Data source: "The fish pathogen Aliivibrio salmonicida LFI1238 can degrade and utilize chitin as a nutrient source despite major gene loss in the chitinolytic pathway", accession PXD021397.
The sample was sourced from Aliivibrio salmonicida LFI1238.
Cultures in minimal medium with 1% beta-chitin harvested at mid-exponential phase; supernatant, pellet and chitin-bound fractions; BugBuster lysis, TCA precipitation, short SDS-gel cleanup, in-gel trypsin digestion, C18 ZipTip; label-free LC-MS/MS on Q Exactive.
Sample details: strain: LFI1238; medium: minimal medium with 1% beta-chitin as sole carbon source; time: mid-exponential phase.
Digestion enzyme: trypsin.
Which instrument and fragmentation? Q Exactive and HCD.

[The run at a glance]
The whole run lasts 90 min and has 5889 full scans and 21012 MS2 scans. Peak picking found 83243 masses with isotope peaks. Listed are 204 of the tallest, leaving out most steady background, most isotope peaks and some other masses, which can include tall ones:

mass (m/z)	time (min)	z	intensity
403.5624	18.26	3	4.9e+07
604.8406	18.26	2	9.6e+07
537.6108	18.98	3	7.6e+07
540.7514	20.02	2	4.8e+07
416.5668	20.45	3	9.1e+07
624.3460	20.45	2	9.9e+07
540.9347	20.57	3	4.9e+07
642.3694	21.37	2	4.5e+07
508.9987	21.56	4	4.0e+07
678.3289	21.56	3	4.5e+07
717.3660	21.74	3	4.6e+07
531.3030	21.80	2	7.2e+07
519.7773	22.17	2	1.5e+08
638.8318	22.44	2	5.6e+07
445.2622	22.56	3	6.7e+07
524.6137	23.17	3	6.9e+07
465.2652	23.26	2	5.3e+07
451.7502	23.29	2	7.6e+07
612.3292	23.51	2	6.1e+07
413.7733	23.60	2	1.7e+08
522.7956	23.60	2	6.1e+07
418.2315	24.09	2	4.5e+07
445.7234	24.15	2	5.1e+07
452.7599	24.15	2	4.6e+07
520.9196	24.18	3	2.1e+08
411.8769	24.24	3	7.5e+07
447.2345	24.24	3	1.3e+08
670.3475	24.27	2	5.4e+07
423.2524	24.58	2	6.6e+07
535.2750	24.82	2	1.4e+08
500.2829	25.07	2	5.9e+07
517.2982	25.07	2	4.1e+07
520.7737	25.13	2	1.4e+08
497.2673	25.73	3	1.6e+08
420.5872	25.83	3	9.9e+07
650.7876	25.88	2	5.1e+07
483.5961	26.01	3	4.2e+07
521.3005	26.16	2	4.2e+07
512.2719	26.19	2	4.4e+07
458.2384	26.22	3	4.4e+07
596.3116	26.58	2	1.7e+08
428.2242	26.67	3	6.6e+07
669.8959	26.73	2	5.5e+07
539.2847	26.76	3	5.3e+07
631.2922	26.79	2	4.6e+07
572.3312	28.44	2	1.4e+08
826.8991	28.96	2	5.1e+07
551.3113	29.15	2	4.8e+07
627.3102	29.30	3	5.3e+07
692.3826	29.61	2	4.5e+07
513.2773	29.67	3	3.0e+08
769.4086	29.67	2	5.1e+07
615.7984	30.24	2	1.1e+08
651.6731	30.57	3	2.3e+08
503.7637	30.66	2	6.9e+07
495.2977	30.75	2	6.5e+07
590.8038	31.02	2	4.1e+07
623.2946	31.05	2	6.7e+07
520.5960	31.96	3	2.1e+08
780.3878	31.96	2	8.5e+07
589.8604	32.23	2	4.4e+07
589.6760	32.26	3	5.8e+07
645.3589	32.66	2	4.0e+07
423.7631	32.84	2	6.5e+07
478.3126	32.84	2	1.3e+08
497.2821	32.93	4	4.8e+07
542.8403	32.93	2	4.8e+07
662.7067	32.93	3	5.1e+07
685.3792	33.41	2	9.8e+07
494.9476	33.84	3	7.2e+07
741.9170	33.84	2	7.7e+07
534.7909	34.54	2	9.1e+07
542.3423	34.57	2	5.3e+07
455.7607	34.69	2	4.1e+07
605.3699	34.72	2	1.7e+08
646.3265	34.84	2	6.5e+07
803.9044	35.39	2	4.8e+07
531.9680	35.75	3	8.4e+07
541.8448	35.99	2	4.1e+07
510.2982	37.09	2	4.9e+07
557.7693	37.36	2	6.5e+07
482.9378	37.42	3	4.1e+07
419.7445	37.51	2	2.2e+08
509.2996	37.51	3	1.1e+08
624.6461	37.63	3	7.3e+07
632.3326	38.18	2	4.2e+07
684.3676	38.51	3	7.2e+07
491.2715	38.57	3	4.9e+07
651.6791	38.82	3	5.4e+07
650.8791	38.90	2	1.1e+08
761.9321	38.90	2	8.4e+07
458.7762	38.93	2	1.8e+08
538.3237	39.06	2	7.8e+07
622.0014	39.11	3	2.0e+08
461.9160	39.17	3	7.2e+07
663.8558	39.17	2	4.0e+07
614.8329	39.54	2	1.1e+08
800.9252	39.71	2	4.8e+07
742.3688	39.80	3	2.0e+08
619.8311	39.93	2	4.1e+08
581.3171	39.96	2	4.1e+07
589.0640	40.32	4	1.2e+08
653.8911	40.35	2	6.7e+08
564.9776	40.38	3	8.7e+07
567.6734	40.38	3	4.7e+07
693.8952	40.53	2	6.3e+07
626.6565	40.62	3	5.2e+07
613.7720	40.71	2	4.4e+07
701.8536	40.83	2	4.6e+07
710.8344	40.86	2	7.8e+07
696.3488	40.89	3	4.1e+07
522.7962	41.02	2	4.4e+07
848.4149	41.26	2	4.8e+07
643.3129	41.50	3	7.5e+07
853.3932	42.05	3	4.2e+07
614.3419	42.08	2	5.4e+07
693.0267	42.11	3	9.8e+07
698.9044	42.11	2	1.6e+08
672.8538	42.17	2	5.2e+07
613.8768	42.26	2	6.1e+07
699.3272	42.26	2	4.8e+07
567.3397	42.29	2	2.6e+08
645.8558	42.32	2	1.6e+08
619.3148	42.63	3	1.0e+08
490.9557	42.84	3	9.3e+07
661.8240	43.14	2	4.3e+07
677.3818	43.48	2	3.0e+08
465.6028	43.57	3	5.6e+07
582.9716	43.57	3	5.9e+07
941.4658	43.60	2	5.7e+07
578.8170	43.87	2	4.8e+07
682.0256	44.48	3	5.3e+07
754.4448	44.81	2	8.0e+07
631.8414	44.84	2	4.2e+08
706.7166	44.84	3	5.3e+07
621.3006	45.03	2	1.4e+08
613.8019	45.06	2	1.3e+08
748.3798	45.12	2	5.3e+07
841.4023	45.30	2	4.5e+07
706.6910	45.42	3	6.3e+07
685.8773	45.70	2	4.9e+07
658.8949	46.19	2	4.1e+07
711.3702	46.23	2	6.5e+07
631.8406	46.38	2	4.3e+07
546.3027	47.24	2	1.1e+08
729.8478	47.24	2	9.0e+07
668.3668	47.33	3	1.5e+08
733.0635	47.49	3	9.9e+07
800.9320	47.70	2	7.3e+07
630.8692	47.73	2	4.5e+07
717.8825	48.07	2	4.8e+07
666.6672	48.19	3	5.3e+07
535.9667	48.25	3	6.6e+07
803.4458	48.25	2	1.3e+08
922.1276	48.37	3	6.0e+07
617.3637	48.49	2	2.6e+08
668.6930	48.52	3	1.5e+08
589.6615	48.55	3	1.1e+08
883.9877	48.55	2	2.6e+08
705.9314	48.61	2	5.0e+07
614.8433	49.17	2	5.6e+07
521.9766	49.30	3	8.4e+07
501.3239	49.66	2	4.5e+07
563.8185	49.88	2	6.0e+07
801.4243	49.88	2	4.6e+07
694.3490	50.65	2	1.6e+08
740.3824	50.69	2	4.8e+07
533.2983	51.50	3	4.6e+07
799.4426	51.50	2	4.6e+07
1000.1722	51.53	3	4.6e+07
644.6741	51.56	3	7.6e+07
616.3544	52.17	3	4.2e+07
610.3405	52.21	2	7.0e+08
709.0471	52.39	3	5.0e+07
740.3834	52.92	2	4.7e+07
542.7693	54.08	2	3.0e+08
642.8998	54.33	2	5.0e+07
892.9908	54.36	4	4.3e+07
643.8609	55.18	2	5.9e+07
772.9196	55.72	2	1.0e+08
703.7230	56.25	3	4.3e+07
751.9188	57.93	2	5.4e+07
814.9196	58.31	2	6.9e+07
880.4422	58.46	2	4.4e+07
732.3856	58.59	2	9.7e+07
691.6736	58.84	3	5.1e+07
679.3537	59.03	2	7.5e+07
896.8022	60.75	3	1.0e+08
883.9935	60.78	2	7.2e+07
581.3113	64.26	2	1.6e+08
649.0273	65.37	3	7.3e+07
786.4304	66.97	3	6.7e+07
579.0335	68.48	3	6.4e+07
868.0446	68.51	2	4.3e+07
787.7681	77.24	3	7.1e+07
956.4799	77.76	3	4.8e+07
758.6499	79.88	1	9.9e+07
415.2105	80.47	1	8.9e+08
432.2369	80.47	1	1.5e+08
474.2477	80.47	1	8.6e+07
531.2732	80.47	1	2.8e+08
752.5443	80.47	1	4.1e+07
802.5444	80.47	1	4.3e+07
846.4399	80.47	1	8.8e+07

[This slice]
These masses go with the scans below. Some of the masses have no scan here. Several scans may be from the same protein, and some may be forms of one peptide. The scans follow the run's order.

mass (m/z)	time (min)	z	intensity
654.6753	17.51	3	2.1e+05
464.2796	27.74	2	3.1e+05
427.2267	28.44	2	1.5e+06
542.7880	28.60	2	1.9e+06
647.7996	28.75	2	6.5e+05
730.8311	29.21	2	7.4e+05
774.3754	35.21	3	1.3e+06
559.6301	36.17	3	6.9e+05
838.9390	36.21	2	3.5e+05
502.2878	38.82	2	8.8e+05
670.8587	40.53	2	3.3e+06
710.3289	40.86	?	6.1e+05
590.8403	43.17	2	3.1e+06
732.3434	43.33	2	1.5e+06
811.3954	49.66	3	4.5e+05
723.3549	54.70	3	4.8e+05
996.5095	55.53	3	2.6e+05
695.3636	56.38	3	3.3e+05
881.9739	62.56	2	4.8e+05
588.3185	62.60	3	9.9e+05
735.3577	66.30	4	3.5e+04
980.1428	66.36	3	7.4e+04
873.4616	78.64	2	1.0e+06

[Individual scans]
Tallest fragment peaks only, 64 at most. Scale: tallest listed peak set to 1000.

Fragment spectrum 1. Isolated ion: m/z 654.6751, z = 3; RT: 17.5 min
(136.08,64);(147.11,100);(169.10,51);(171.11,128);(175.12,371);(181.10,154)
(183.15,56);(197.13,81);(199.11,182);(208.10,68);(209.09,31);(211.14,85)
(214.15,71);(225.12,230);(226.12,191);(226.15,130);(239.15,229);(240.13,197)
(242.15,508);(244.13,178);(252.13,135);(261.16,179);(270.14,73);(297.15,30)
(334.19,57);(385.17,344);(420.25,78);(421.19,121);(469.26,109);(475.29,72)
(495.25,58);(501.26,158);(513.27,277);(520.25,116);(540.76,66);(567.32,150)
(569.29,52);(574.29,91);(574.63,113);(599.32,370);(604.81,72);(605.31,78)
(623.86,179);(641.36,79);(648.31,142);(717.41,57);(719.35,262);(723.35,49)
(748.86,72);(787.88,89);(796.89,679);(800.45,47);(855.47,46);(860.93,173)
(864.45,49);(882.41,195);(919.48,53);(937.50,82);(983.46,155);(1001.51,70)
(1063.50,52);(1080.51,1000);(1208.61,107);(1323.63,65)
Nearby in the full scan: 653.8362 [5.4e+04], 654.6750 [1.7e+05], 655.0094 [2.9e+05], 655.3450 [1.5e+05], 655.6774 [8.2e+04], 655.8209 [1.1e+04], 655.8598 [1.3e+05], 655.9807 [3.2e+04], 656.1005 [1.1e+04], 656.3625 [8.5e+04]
Sequence: LQKPTADKPTYAQVMDR
Confidence: high
Source protein: Periplasmic chaperone PpiD (VSAL_I0823, B6EHK8)
Assigned peaks:
136.08  immonium Y
171.11  int. PT-CO
175.12  y1
181.10  int. PT-H2O
199.11  int. PT
214.15  a2
225.12  b2-NH3
226.15  int. KP
242.15  b2
244.13  int. DK
252.13  int. PTA-H2O
270.14  int. PTA
385.17  int. PTAD
421.19  y3
513.27  int. PTADK
520.25  y4
540.76  y9 2+
574.29  y15 3+
574.63  y15 3+ isotope
604.81  y10 2+
605.31  y10 2+ isotope
648.31  y5
719.35  y6
787.88  y14-H2O 2+
796.89  y14 2+
860.93  y15 2+
882.41  y7
983.46  y8
1080.51  y9
1208.61  y10
1323.63  y11

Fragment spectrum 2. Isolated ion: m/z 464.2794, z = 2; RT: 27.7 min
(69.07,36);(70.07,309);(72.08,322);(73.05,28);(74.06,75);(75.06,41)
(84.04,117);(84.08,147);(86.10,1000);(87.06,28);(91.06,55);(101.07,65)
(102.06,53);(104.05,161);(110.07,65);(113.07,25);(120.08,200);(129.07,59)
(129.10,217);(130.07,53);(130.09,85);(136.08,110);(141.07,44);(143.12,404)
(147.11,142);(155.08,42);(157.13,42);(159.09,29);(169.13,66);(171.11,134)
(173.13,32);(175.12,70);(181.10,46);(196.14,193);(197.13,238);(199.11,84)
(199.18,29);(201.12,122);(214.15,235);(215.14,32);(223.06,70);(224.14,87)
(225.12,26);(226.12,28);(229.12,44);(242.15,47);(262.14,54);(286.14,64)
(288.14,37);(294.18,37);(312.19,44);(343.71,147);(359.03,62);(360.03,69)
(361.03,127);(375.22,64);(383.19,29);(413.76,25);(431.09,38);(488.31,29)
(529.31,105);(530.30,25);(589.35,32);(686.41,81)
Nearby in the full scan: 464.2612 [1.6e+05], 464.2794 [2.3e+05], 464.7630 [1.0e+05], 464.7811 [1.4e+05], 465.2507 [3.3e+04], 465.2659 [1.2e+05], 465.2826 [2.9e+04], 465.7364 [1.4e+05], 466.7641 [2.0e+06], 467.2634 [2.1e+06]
Sequence: QLPTILDK
Confidence: high
Source protein: ADP compounds hydrolase NudE (nudE, B6ENW0)
Assigned peaks:
70.07  immonium P
74.06  immonium T
84.04  immonium Q-NH3
84.08  immonium K-NH3
86.10  immonium L/I
101.07  a1
129.10  y1-H2O
130.09  y1-NH3
147.11  y1
214.15  a2
224.14  b2-H2O
225.12  b2-NH3
242.15  b2
262.14  y2
294.18  int. LPT-H2O
312.19  int. LPT
343.71  y6 2+
375.22  y3
488.31  y4
589.35  y5
686.41  y6

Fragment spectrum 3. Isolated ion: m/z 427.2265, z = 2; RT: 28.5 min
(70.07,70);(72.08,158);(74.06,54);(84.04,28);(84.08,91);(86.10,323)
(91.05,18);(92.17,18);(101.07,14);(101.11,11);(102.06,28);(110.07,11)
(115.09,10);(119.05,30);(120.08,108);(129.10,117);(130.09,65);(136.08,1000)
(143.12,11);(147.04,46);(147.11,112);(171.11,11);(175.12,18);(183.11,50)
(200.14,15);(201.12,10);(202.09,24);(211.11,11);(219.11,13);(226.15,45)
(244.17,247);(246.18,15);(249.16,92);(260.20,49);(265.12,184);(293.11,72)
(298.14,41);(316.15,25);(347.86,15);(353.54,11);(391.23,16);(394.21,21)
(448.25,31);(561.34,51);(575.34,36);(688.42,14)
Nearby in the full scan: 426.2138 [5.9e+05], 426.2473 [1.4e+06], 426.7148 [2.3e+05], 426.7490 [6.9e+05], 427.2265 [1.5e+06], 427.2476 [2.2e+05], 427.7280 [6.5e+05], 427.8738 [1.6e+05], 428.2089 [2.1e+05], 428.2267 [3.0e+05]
Sequence: YELGFPK
Confidence: high
Source protein: ADP compounds hydrolase NudE (nudE, B6ENW0)
Assigned peaks:
70.07  immonium P
84.04  immonium E-H2O
84.08  immonium K-NH3
86.10  immonium L/I
101.11  immonium K
102.06  immonium E
120.08  immonium F
129.10  y1-H2O
130.09  y1-NH3
136.08  immonium Y
143.12  int. LG-CO
147.11  y1
171.11  int. LG
226.15  y2-H2O
244.17  y2
265.12  a2
293.11  b2
391.23  y3
448.25  y4
561.34  y5

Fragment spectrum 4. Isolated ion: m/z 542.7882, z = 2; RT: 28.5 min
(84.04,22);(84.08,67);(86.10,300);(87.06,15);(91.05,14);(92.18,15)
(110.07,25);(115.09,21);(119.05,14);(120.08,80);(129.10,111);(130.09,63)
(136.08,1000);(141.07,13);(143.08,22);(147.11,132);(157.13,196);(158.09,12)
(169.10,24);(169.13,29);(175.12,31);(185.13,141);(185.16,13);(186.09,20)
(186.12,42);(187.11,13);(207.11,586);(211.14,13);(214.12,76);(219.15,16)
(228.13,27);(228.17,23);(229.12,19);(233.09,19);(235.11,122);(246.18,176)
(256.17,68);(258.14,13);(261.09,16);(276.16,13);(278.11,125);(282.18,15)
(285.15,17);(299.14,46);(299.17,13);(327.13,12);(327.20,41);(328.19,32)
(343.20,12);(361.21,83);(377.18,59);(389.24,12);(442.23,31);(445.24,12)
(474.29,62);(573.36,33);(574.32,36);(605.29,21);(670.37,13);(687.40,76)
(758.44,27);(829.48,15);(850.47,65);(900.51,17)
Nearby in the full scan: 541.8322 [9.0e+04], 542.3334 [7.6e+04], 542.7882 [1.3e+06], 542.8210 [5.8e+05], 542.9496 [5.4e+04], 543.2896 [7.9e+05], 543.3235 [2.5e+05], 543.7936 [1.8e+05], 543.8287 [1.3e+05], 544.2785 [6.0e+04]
Sequence: QGAYLYIEK
Confidence: very low
Source protein: YcgL domain-containing protein VSAL_I1068 (VSAL_I1068, B6EIV9), if the peptide is right
Assigned peaks:
84.04  immonium E-H2O
84.08  immonium K-NH3
86.10  immonium L/I
129.10  y1-H2O
130.09  y1-NH3
136.08  immonium Y
147.11  y1
158.09  a2
186.09  b2
258.14  y2-H2O
276.16  y2
389.24  y3
Apparently also in the isolation window: ALAAALGQIEK [z=2] - b2 185.13, b3 256.17, b4 327.20, y5 574.32, y6 687.40, y7 758.44, y8 829.48, y9 900.51

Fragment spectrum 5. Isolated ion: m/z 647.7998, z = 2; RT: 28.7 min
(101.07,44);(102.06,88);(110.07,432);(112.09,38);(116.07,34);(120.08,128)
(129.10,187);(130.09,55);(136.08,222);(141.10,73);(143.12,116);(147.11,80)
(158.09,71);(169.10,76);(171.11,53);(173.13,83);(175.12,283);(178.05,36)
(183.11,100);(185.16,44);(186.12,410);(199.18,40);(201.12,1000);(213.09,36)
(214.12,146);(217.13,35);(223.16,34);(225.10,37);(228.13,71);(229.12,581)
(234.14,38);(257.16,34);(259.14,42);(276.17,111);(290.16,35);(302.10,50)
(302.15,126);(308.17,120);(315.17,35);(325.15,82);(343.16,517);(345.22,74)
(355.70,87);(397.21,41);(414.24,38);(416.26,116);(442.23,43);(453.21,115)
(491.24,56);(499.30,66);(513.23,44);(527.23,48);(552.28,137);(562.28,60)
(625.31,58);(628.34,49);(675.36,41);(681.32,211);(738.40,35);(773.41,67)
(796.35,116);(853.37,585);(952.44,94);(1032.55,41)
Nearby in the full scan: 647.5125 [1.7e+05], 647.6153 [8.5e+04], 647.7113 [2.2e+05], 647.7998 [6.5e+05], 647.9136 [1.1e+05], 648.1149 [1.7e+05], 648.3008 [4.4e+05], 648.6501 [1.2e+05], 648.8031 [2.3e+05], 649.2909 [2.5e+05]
Sequence: not identified

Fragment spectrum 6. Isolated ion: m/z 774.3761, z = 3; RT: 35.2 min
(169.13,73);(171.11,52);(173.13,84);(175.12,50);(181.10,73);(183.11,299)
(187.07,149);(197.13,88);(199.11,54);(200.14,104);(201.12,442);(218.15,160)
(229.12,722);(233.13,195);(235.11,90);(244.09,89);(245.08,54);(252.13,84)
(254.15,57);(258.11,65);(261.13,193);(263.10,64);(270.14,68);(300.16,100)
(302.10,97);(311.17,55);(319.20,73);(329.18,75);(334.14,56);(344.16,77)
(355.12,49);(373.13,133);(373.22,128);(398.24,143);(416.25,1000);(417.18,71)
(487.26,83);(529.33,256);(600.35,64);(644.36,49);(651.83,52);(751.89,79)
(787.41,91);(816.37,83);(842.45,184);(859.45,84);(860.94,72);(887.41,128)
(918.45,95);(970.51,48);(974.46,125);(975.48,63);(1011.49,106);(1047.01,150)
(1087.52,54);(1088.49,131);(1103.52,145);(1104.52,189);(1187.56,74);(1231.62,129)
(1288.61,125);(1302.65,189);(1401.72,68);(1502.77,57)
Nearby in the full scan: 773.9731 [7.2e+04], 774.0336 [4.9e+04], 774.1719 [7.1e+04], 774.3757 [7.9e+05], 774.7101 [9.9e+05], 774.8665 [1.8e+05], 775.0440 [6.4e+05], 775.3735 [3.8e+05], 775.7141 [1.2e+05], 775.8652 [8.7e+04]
Sequence: LDAGEDFATVAKEDSQDIPTAK
Confidence: high
Source protein: Periplasmic chaperone PpiD (VSAL_I0823, B6EHK8)
Assigned peaks:
171.11  int. VA
181.10  int. PT-H2O
187.07  int. DA
199.11  int. PT
200.14  y2-H2O
201.12  a2
218.15  y2
229.12  b2
235.11  int. DF-CO
244.09  int. QD
245.08  int. ED
252.13  int. PTA-H2O
258.11  int. AGE
263.10  int. DF
270.14  int. PTA
300.16  b3
302.10  int. GED
311.17  int. AKE-H2O
319.20  y3
329.18  int. AKE
334.14  int. DFA
373.13  int. DAGE
398.24  y4-H2O
416.25  y4
529.33  y5
644.36  y6
651.83  y12 2+
751.89  y14 2+
787.41  y15 2+
859.45  y8
860.94  y16 2+
918.45  y17 2+
974.46  y18-NH3 2+
1011.49  y19 2+
1047.01  y20 2+
1103.52  y10
1104.52  y21 2+
1231.62  y11
1302.65  y12
1401.72  y13
1502.77  y14
Apparently also in the isolation window: M[Oxidation]LTVNSYFDESVK [z=2] - b2 261.13, y7 887.41, y9 1088.49, y10 1187.56, y11 1288.61

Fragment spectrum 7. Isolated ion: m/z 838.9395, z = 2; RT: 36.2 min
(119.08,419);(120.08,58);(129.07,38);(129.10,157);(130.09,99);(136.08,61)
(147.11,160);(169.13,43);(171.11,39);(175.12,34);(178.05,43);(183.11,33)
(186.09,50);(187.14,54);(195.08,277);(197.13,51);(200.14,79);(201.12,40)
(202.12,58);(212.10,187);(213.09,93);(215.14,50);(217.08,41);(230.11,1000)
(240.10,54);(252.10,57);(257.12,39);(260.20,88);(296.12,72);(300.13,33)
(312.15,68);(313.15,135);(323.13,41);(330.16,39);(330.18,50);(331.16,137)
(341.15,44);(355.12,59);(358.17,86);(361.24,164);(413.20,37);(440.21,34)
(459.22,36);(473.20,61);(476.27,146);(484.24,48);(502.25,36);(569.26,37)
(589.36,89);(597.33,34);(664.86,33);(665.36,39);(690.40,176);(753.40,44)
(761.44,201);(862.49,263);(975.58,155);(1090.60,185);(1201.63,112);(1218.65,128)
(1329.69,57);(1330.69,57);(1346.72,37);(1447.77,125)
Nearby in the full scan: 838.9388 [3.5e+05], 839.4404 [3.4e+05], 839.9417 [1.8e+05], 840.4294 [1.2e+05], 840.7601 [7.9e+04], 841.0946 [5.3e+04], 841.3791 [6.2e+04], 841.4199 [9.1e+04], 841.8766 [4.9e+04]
Sequence: TQTQQDLTATLDTLK
Confidence: high
Source protein: Periplasmic chaperone PpiD (VSAL_I0823, B6EHK8)
Assigned peaks:
129.10  y1-H2O
130.09  y1-NH3
147.11  y1
187.14  int. LT-CO
197.13  int. LT-H2O
202.12  a2
212.10  b2-H2O
213.09  b2-NH3
215.14  int. LT
217.08  int. DT
230.11  b2
257.12  int. QQ
260.20  y2
312.15  int. DLT-H2O
313.15  b3-H2O
330.16  int. DLT
331.16  b3
358.17  int. QTQ
361.24  y3
459.22  b4
473.20  int. TQQD
476.27  y4
569.26  b5-H2O
589.36  y5
664.86  y12-H2O 2+
665.36  y12-H2O 2+ isotope
690.40  y6
761.44  y7
862.49  y8
975.58  y9
1090.60  y10
1201.63  y11-NH3
1218.65  y11
1329.69  y12-NH3
1330.69  y12-NH3 isotope
1346.72  y12
1447.77  y13

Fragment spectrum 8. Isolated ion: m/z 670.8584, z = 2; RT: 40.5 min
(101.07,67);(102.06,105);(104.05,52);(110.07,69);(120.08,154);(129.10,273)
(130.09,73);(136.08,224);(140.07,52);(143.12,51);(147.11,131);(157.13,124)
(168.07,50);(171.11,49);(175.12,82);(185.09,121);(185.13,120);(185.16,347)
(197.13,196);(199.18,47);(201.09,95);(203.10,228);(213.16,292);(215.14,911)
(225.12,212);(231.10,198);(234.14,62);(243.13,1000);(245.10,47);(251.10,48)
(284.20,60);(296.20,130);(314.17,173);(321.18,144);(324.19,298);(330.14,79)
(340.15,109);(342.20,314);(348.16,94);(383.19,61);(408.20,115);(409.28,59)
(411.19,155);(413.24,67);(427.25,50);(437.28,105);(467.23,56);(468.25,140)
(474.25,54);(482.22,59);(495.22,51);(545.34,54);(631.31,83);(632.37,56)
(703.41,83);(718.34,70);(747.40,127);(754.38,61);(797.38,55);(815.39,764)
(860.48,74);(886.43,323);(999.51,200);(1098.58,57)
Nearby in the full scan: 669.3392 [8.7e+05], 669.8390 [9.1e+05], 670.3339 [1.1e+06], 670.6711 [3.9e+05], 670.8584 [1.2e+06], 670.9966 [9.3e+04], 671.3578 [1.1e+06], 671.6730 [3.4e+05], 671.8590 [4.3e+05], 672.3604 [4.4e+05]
Sequence: ELVLAPSYFSSK
Confidence: high
Source protein: ADP compounds hydrolase NudE (nudE, B6ENW0)
Assigned peaks:
102.06  a1
120.08  immonium F
129.10  y1-H2O
130.09  y1-NH3
136.08  immonium Y
147.11  y1
157.13  int. LA-CO
185.09  int. PS
185.13  int. LA
185.16  int. LV-CO
213.16  int. LV
215.14  a2
225.12  b2-H2O
234.14  y2
243.13  b2
251.10  int. SY
284.20  int. VLA
321.18  y3
324.19  b3-H2O
330.14  int. PSY-H2O
342.20  b3
348.16  int. PSY
408.20  y7 2+
437.28  b4-H2O
468.25  y4
495.22  int. PSYF
631.31  y5
718.34  y6
797.38  y7-H2O
815.39  y7
886.43  y8
999.51  y9
1098.58  y10

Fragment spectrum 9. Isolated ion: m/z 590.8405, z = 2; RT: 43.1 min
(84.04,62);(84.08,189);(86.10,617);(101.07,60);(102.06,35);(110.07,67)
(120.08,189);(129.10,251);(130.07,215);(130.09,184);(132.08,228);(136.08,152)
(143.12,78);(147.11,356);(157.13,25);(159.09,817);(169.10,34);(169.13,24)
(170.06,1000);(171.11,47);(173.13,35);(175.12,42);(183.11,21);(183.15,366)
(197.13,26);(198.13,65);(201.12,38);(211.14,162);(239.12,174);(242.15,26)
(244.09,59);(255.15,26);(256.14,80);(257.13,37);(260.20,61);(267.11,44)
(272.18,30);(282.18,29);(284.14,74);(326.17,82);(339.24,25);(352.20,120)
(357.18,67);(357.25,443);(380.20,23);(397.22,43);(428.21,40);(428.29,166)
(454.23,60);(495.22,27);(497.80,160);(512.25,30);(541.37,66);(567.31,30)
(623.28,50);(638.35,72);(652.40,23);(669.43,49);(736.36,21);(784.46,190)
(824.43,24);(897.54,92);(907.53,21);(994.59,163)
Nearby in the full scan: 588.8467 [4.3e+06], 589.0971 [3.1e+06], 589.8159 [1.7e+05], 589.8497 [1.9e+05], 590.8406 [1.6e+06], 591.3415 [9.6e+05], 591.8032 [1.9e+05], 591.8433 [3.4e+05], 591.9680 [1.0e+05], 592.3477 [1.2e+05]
Sequence: WPIDQLAPIK
Confidence: high
Source protein: tRNA N6-adenosine threonylcarbamoyltransferase (tsaD, B6EM15)
Assigned peaks:
84.04  immonium Q-NH3
84.08  immonium K-NH3
86.10  immonium L/I
101.07  immonium Q
129.10  y1-H2O
130.09  y1-NH3
147.11  y1
159.09  immonium W
169.10  int. AP
183.15  int. PI-CO
211.14  int. PI
242.15  int. QL
244.09  int. DQ
256.14  a2
260.20  y2
282.18  int. LAP
284.14  b2
326.17  int. PID
339.24  y3-H2O
357.18  int. IDQ
357.25  y3
397.22  b3
428.21  int. DQLA
428.29  y4
454.23  int. PIDQ
497.80  y9 2+
512.25  b4
541.37  y5
567.31  int. PIDQL
623.28  b5-NH3
638.35  int. PIDQLA
652.40  y6-NH3
669.43  y6
736.36  b6-NH3
784.46  y7
824.43  b7
897.54  y8
994.59  y9

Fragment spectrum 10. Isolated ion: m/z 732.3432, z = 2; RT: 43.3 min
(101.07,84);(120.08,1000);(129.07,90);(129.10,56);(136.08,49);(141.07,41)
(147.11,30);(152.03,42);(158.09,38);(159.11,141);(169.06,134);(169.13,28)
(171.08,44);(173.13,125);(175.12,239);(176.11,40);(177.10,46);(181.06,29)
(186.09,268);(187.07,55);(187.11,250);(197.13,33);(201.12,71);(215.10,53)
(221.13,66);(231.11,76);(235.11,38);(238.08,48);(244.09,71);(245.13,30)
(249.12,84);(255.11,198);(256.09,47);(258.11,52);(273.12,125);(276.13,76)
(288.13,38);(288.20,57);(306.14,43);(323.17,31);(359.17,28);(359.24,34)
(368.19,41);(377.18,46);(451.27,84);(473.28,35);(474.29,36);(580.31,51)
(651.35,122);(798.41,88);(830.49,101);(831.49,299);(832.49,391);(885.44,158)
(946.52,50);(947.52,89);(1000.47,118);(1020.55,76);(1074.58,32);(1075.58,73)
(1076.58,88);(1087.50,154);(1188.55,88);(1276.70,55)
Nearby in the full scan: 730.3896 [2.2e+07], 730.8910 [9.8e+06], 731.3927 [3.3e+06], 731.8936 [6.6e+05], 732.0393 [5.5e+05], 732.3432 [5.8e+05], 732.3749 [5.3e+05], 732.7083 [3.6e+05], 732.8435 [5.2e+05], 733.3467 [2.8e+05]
Sequence: AGFTSDSFAEYLR
Confidence: high
Source protein: Periplasmic chaperone PpiD (VSAL_I0823, B6EHK8)
Assigned peaks:
101.07  a2
120.08  immonium F
129.07  b2
136.08  immonium Y
158.09  y1-NH3
175.12  y1
221.13  int. FT-CO
231.11  int. FT-H2O
235.11  int. SF
249.12  int. FT
276.13  b3
288.13  int. GFT-H2O
288.20  y2
306.14  int. GFT
359.17  b4-H2O
377.18  b4
451.27  y3
580.31  y4
651.35  y5
798.41  y6
885.44  y7
1000.47  y8
1087.50  y9
1188.55  y10

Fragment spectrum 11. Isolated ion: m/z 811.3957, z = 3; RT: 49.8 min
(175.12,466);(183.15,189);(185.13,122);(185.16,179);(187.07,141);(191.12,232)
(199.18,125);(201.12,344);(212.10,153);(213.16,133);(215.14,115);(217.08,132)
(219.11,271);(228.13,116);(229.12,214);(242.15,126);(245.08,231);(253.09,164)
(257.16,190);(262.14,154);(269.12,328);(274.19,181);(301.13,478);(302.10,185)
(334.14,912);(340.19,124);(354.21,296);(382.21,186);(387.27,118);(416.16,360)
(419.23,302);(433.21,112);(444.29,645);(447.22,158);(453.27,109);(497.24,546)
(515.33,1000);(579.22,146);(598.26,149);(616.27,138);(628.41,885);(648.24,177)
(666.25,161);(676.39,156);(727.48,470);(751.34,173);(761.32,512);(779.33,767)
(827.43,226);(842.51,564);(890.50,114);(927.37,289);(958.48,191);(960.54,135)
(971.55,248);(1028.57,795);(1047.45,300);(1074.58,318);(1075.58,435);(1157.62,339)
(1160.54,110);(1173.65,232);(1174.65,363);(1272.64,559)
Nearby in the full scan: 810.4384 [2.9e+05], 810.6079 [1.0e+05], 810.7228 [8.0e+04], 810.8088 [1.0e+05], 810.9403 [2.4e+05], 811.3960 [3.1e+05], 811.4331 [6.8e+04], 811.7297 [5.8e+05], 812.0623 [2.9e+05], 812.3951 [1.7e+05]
Sequence: YHDYSLPGGGIDEGEDVIAGLVR
Confidence: high
Source protein: NUDIX hydrolase (VSAL_II0463, B6ER87)
Assigned peaks:
175.12  y1
185.13  int. IA
185.16  int. VI-CO
187.07  int. EG
201.12  int. SL
212.10  int. PGG
213.16  int. VI
217.08  int. DE-CO
228.13  int. GGI
229.12  int. ID
242.15  int. IAG
245.08  int. DE
253.09  int. HD
257.16  y2-NH3
269.12  int. PGGG
274.19  y2
301.13  b2
302.10  int. DEG
382.21  int. PGGGI
387.27  y3
416.16  b3
444.29  y4
497.24  int. PGGGID
515.33  y5
579.22  b4
628.41  y6
648.24  b5-H2O
666.25  b5
727.48  y7
751.34  a6
761.32  b6-H2O
779.33  b6
827.43  y17 2+
842.51  y8
971.55  y9
1028.57  y10
1047.45  b10
1157.62  y11
1160.54  b11
1272.64  y12

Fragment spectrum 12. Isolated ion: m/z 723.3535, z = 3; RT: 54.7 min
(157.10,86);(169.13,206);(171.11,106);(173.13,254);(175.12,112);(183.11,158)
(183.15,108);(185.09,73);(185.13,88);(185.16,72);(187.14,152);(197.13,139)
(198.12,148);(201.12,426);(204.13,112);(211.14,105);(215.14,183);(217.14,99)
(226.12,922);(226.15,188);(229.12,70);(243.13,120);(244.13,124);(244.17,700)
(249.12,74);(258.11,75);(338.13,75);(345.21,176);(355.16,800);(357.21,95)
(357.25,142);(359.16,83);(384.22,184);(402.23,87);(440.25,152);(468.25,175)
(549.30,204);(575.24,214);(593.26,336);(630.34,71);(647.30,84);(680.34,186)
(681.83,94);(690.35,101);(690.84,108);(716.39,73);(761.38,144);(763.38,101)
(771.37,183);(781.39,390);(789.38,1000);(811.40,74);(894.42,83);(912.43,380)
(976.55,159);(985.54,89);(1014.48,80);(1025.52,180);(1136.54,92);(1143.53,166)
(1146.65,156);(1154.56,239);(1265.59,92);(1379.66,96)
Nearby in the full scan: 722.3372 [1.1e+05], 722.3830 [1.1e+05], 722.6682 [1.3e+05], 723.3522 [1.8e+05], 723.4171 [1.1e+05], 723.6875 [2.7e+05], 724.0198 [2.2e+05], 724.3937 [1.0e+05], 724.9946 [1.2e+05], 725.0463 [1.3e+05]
Sequence: KDDFSPVPQELMTMFGTPK
Confidence: high
Source protein: YcgL domain-containing protein VSAL_I1068 (VSAL_I1068, B6EIV9)
Assigned peaks:
157.10  int. SP-CO
169.13  int. PV-CO
185.09  int. SP
197.13  int. PV
215.14  int. EL-CO
226.12  b2-H2O
226.15  y2-H2O
243.13  int. EL
244.13  b2
244.17  y2
258.11  int. QE
345.21  y3
355.16  int. PQE
359.16  b3
384.22  y4-H2O
402.23  y4
468.25  int. PQEL
549.30  y5
575.24  b5-H2O
593.26  b5
680.34  y6
681.83  y12-NH3 2+
761.38  a7
763.38  y7-H2O
771.37  b7-H2O
781.39  y7
789.38  b7
894.42  y8-H2O
912.43  y8
1014.48  b9
1025.52  y9
1136.54  y10-H2O
1143.53  b10
1154.56  y10
1265.59  y11-NH3
1379.66  y12

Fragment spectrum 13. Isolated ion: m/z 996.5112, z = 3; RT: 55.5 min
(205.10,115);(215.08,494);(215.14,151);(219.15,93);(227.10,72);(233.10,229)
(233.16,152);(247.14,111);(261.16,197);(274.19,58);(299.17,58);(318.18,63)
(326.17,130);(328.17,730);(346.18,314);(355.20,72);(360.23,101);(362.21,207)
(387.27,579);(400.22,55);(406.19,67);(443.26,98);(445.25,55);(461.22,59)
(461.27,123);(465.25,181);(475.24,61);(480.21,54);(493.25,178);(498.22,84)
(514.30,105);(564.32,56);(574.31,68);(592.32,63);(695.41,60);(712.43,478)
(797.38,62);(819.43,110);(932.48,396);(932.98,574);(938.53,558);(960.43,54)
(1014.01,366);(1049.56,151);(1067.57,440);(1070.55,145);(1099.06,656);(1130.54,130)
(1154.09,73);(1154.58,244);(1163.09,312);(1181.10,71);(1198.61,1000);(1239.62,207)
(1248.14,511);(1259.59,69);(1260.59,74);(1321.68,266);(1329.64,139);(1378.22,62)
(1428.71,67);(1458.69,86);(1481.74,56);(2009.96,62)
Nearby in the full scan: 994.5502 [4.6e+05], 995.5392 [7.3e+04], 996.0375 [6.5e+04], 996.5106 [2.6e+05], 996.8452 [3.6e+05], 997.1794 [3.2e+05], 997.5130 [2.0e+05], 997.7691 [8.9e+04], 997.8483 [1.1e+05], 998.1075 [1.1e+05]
Sequence: MTLFVAQGLYPERLEGDEPEPLDIVR
Confidence: high
Source protein: ADP compounds hydrolase NudE (nudE, B6ENW0)
Assigned peaks:
205.10  a2
215.08  b2-H2O
215.14  int. TL
219.15  int. FV-CO
227.10  int. PE
233.10  b2
233.16  int. LF-CO
247.14  int. FV
261.16  int. LF
274.19  y2
299.17  int. VAQ
318.18  a3
326.17  int. PLD
328.17  b3-H2O
346.18  b3
360.23  int. LFV
362.21  int. TLF
387.27  y3
461.27  int. TLFV
465.25  a4
475.24  b4-H2O
493.25  b4
564.32  a5
574.31  b5-H2O
592.32  b5
695.41  y6-NH3
712.43  y6
819.43  y14 2+
932.48  y16 2+
932.98  y16 2+ isotope
938.53  y8
1014.01  y17 2+
1049.56  y9-H2O
1067.57  y9
1070.55  y18 2+
1099.06  y19 2+
1154.09  y20-H2O 2+
1154.58  y20-NH3 2+
1163.09  y20 2+
1198.61  y21 2+
1239.62  y11
1248.14  y22 2+
1321.68  y23 2+
1378.22  y24 2+
1481.74  y13

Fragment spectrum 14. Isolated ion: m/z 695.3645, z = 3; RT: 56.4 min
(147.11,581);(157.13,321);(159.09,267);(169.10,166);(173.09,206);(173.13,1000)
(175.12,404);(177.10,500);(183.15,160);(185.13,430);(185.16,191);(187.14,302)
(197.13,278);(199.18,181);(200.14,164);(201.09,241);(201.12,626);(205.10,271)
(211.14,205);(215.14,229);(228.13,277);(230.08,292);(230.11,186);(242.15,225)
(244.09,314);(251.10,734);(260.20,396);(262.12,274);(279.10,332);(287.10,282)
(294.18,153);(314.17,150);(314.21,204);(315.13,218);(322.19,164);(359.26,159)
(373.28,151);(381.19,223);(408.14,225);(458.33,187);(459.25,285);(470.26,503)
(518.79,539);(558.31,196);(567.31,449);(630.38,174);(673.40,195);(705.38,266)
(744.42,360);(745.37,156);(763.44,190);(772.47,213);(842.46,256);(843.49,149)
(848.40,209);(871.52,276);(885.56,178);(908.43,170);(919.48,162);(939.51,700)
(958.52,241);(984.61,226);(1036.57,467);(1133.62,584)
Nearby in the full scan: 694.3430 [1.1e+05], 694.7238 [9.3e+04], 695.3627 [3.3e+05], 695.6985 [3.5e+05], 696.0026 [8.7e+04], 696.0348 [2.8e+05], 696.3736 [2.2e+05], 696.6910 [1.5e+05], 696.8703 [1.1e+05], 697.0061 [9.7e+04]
Sequence: NDGYFLQLPPPPENLLEK
Confidence: fairly high
Source protein: YcgL domain-containing protein VSAL_I1068 (VSAL_I1068, B6EIV9)
Assigned peaks:
147.11  y1
230.08  b2
287.10  b3
470.26  y8 2+
518.79  y9 2+
558.31  y10-H2O 2+
567.31  y10 2+
744.42  y13 2+
842.46  y7
939.51  y8
1036.57  y9
1133.62  y10

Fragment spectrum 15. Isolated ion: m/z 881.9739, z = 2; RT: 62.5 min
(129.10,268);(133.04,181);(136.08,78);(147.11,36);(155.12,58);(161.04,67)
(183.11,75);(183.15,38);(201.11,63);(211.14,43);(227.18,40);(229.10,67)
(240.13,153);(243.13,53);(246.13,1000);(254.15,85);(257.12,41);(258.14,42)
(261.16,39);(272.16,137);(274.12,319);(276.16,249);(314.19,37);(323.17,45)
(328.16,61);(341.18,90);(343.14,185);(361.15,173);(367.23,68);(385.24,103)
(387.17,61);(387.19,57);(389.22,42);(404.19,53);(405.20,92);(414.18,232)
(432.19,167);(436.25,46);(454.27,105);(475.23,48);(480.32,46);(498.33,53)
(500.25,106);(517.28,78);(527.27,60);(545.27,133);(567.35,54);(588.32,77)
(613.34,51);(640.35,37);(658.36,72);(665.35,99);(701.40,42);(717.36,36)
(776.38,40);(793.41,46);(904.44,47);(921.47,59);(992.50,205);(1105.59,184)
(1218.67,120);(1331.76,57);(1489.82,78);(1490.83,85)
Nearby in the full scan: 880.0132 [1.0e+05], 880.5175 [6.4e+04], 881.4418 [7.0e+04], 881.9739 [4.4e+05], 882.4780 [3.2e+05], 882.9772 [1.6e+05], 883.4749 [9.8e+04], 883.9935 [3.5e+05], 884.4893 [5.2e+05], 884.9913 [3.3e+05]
Sequence: C[Carbamidomethyl]ISALLLAQQFLEKE
Confidence: high
Source protein: ADP compounds hydrolase NudE (nudE, B6ENW0)
Assigned peaks:
133.04  a1
227.18  int. LL
243.13  int. LE
246.13  a2
254.15  int. ISA-H2O
257.12  int. QQ
258.14  y2-H2O
261.16  int. FL
272.16  int. ISA
274.12  b2
276.16  y2
328.16  int. AQQ
343.14  b3-H2O
361.15  b3
385.24  int. ISAL
387.19  y3-H2O
389.22  int. QFL
404.19  a4
405.20  y3
414.18  b4-H2O
432.19  b4
475.23  int. AQQF
517.28  a5
527.27  b5-H2O
545.27  b5
640.35  b6-H2O
658.36  b6
665.35  y5
776.38  y6-NH3
793.41  y6
904.44  y7-NH3
921.47  y7
992.50  y8
1105.59  y9
1218.67  y10
1331.76  y11
1489.82  y13
1490.83  y13 isotope

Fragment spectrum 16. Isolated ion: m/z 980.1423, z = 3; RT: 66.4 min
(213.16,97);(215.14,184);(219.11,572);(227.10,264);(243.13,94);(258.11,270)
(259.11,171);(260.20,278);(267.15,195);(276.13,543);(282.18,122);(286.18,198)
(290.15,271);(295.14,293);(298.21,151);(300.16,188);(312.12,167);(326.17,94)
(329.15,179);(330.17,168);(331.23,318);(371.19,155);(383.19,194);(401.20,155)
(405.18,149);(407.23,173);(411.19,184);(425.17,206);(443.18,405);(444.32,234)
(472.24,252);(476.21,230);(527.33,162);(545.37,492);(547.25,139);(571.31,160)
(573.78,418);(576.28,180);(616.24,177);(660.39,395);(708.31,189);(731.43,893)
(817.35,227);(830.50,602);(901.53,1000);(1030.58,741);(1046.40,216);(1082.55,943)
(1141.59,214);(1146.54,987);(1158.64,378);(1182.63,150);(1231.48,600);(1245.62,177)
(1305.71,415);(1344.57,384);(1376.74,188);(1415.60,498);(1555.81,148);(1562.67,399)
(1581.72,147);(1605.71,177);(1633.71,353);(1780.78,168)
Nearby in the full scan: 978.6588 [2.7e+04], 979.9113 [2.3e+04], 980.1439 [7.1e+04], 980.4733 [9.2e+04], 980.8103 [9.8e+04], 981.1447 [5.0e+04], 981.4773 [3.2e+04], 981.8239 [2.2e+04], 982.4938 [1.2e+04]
Sequence: ANDDDEQTRADIAFAFQEAVADTLAIK
Confidence: high
Source protein: tRNA N6-adenosine threonylcarbamoyltransferase (tsaD, B6EM15)
Assigned peaks:
215.14  int. TL
219.11  int. AF
258.11  int. EQ
260.20  y2
276.13  int. FQ
286.18  int. TLA
290.15  int. AFA
298.21  int. LAI
300.16  int. ADI
329.15  int. QEA
330.17  int. DTL
331.23  y3
371.19  int. ADIA
401.20  int. ADTL
405.18  int. FQE
444.32  y4
476.21  int. AFQE
545.37  y5
571.31  y11-NH3 2+
616.24  b11 2+
660.39  y6
708.31  b13 2+
731.43  y7
817.35  b15 2+
830.50  y8
901.53  y9
1030.58  y10
1158.64  y11
1231.48  b11
1305.71  y12
1344.57  b12
1376.74  y13
1415.60  b13
1562.67  b14
1605.71  a15
1633.71  b15
1780.78  b16

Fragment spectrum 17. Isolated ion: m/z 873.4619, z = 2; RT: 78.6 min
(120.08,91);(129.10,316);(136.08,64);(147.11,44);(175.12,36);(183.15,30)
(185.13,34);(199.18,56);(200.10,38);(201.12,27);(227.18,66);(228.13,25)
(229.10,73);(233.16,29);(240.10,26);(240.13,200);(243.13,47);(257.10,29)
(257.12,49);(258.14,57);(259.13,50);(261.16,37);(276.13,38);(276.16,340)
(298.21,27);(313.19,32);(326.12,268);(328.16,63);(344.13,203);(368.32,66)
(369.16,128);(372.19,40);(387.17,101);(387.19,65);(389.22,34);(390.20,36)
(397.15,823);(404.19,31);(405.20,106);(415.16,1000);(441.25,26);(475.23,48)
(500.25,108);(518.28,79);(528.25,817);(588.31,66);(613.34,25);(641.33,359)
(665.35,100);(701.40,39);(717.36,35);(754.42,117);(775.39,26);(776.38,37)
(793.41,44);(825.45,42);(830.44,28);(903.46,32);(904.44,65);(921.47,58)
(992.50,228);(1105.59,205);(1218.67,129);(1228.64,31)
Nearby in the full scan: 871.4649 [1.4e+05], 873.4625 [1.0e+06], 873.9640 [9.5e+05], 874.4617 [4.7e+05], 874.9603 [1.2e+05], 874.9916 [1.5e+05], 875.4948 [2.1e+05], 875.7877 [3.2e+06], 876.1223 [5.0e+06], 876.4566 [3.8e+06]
Against scan 15, this peptide measures about 17.02 Da lighter. Shared peaks include that scan's y2, y3, y5, y6, y7, y8, y9 and y10. Shifted by that mass: scan 15's b2 to 257.10, b3 to 344.13, b4 to 415.16, b5 to 528.25, b6 to 641.33.
Sequence: C[Pyro-carbamidomethyl]ISALLLAQQFLEKE
Confidence: medium
Source protein: ADP compounds hydrolase NudE (nudE, B6ENW0), if the peptide is right
Assigned peaks:
120.08  immonium F
185.13  int. AL
199.18  int. LL-CO
200.10  int. AQ
201.12  int. IS
227.18  int. LL
229.10  a2
233.16  int. FL-CO
243.13  int. LE
257.10  b2
257.12  int. QQ
258.14  y2-H2O
259.13  y2-NH3
261.16  int. FL
276.13  int. QF
276.16  y2
298.21  int. ALL
313.19  int. LAQ
326.12  b3-H2O
328.16  int. AQQ
344.13  b3
372.19  int. FLE-H2O
387.17  a4
387.19  y3-H2O
389.22  int. QFL
390.20  int. FLE
397.15  b4-H2O
404.19  int. QQF
405.20  y3
415.16  b4
441.25  int. LAQQ
475.23  int. AQQF
500.25  a5
518.28  y4
528.25  b5
613.34  a6
641.33  b6
665.35  y5
754.42  b7
775.39  y6-H2O
776.38  y6-NH3
793.41  y6
825.45  b8
903.46  y7-H2O
904.44  y7-NH3
921.47  y7
992.50  y8
1105.59  y9
1218.67  y10
1228.64  b11

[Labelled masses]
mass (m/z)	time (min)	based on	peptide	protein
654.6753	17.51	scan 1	LQKPTADKPTYAQVMDR	Periplasmic chaperone PpiD (B6EHK8)
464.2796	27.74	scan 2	QLPTILDK	nudE
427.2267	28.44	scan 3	YELGFPK	nudE
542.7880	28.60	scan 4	QGAYLYIEK (only a guess)	VSAL_I1068, if the peptide is right
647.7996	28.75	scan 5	unknown	-
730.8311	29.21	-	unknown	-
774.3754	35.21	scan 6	LDAGEDFATVAKEDSQDIPTAK	Periplasmic chaperone PpiD (B6EHK8)
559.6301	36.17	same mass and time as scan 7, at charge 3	TQTQQDLTATLDTLK	Periplasmic chaperone PpiD (B6EHK8)
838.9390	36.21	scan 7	TQTQQDLTATLDTLK	Periplasmic chaperone PpiD (B6EHK8)
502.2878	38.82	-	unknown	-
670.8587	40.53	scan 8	ELVLAPSYFSSK	nudE
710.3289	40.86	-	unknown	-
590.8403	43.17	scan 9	WPIDQLAPIK	tsaD
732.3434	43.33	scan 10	AGFTSDSFAEYLR	Periplasmic chaperone PpiD (B6EHK8)
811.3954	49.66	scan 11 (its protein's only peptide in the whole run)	YHDYSLPGGGIDEGEDVIAGLVR	NUDIX hydrolase (B6ER87) (rests on one peptide)
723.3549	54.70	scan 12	KDDFSPVPQELMTMFGTPK	VSAL_I1068
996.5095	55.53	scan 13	MTLFVAQGLYPERLEGDEPEPLDIVR	nudE
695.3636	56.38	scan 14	NDGYFLQLPPPPENLLEK	VSAL_I1068
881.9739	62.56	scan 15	C[Carbamidomethyl]ISALLLAQQFLEKE	nudE
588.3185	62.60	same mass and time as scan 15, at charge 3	C[Carbamidomethyl]ISALLLAQQFLEKE	nudE
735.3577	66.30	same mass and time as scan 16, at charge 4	ANDDDEQTRADIAFAFQEAVADTLAIK	tsaD
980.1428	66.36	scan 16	ANDDDEQTRADIAFAFQEAVADTLAIK	tsaD
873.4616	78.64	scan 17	C[Pyro-carbamidomethyl]ISALLLAQQFLEKE (uncertain)	nudE, if the peptide is right

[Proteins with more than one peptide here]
- Scans 1, 6, 7 and 10: 4 peptides of Periplasmic chaperone PpiD (VSAL_I0823, B6EHK8). These scans cover residues 145-157, 292-313, 545-561 and 592-606 of its 618 residues.
- Scans 2, 3, 8, 13 and 15: 5 peptides of ADP compounds hydrolase NudE (nudE, B6ENW0). These scans cover residues 5-12, 73-79, 112-149 and 169-183 of its 183 residues. Scan 17 may belong here too.
- Scans 9 and 16: 2 peptides of tRNA N6-adenosine threonylcarbamoyltransferase (tsaD, B6EM15). These scans cover residues 224-250 and 329-338 of its 338 residues.
- Scans 12 and 14: 2 peptides of YcgL domain-containing protein VSAL_I1068 (VSAL_I1068, B6EIV9). These scans cover residues 21-39 and 65-82 of its 93 residues. Scan 4 may belong here too.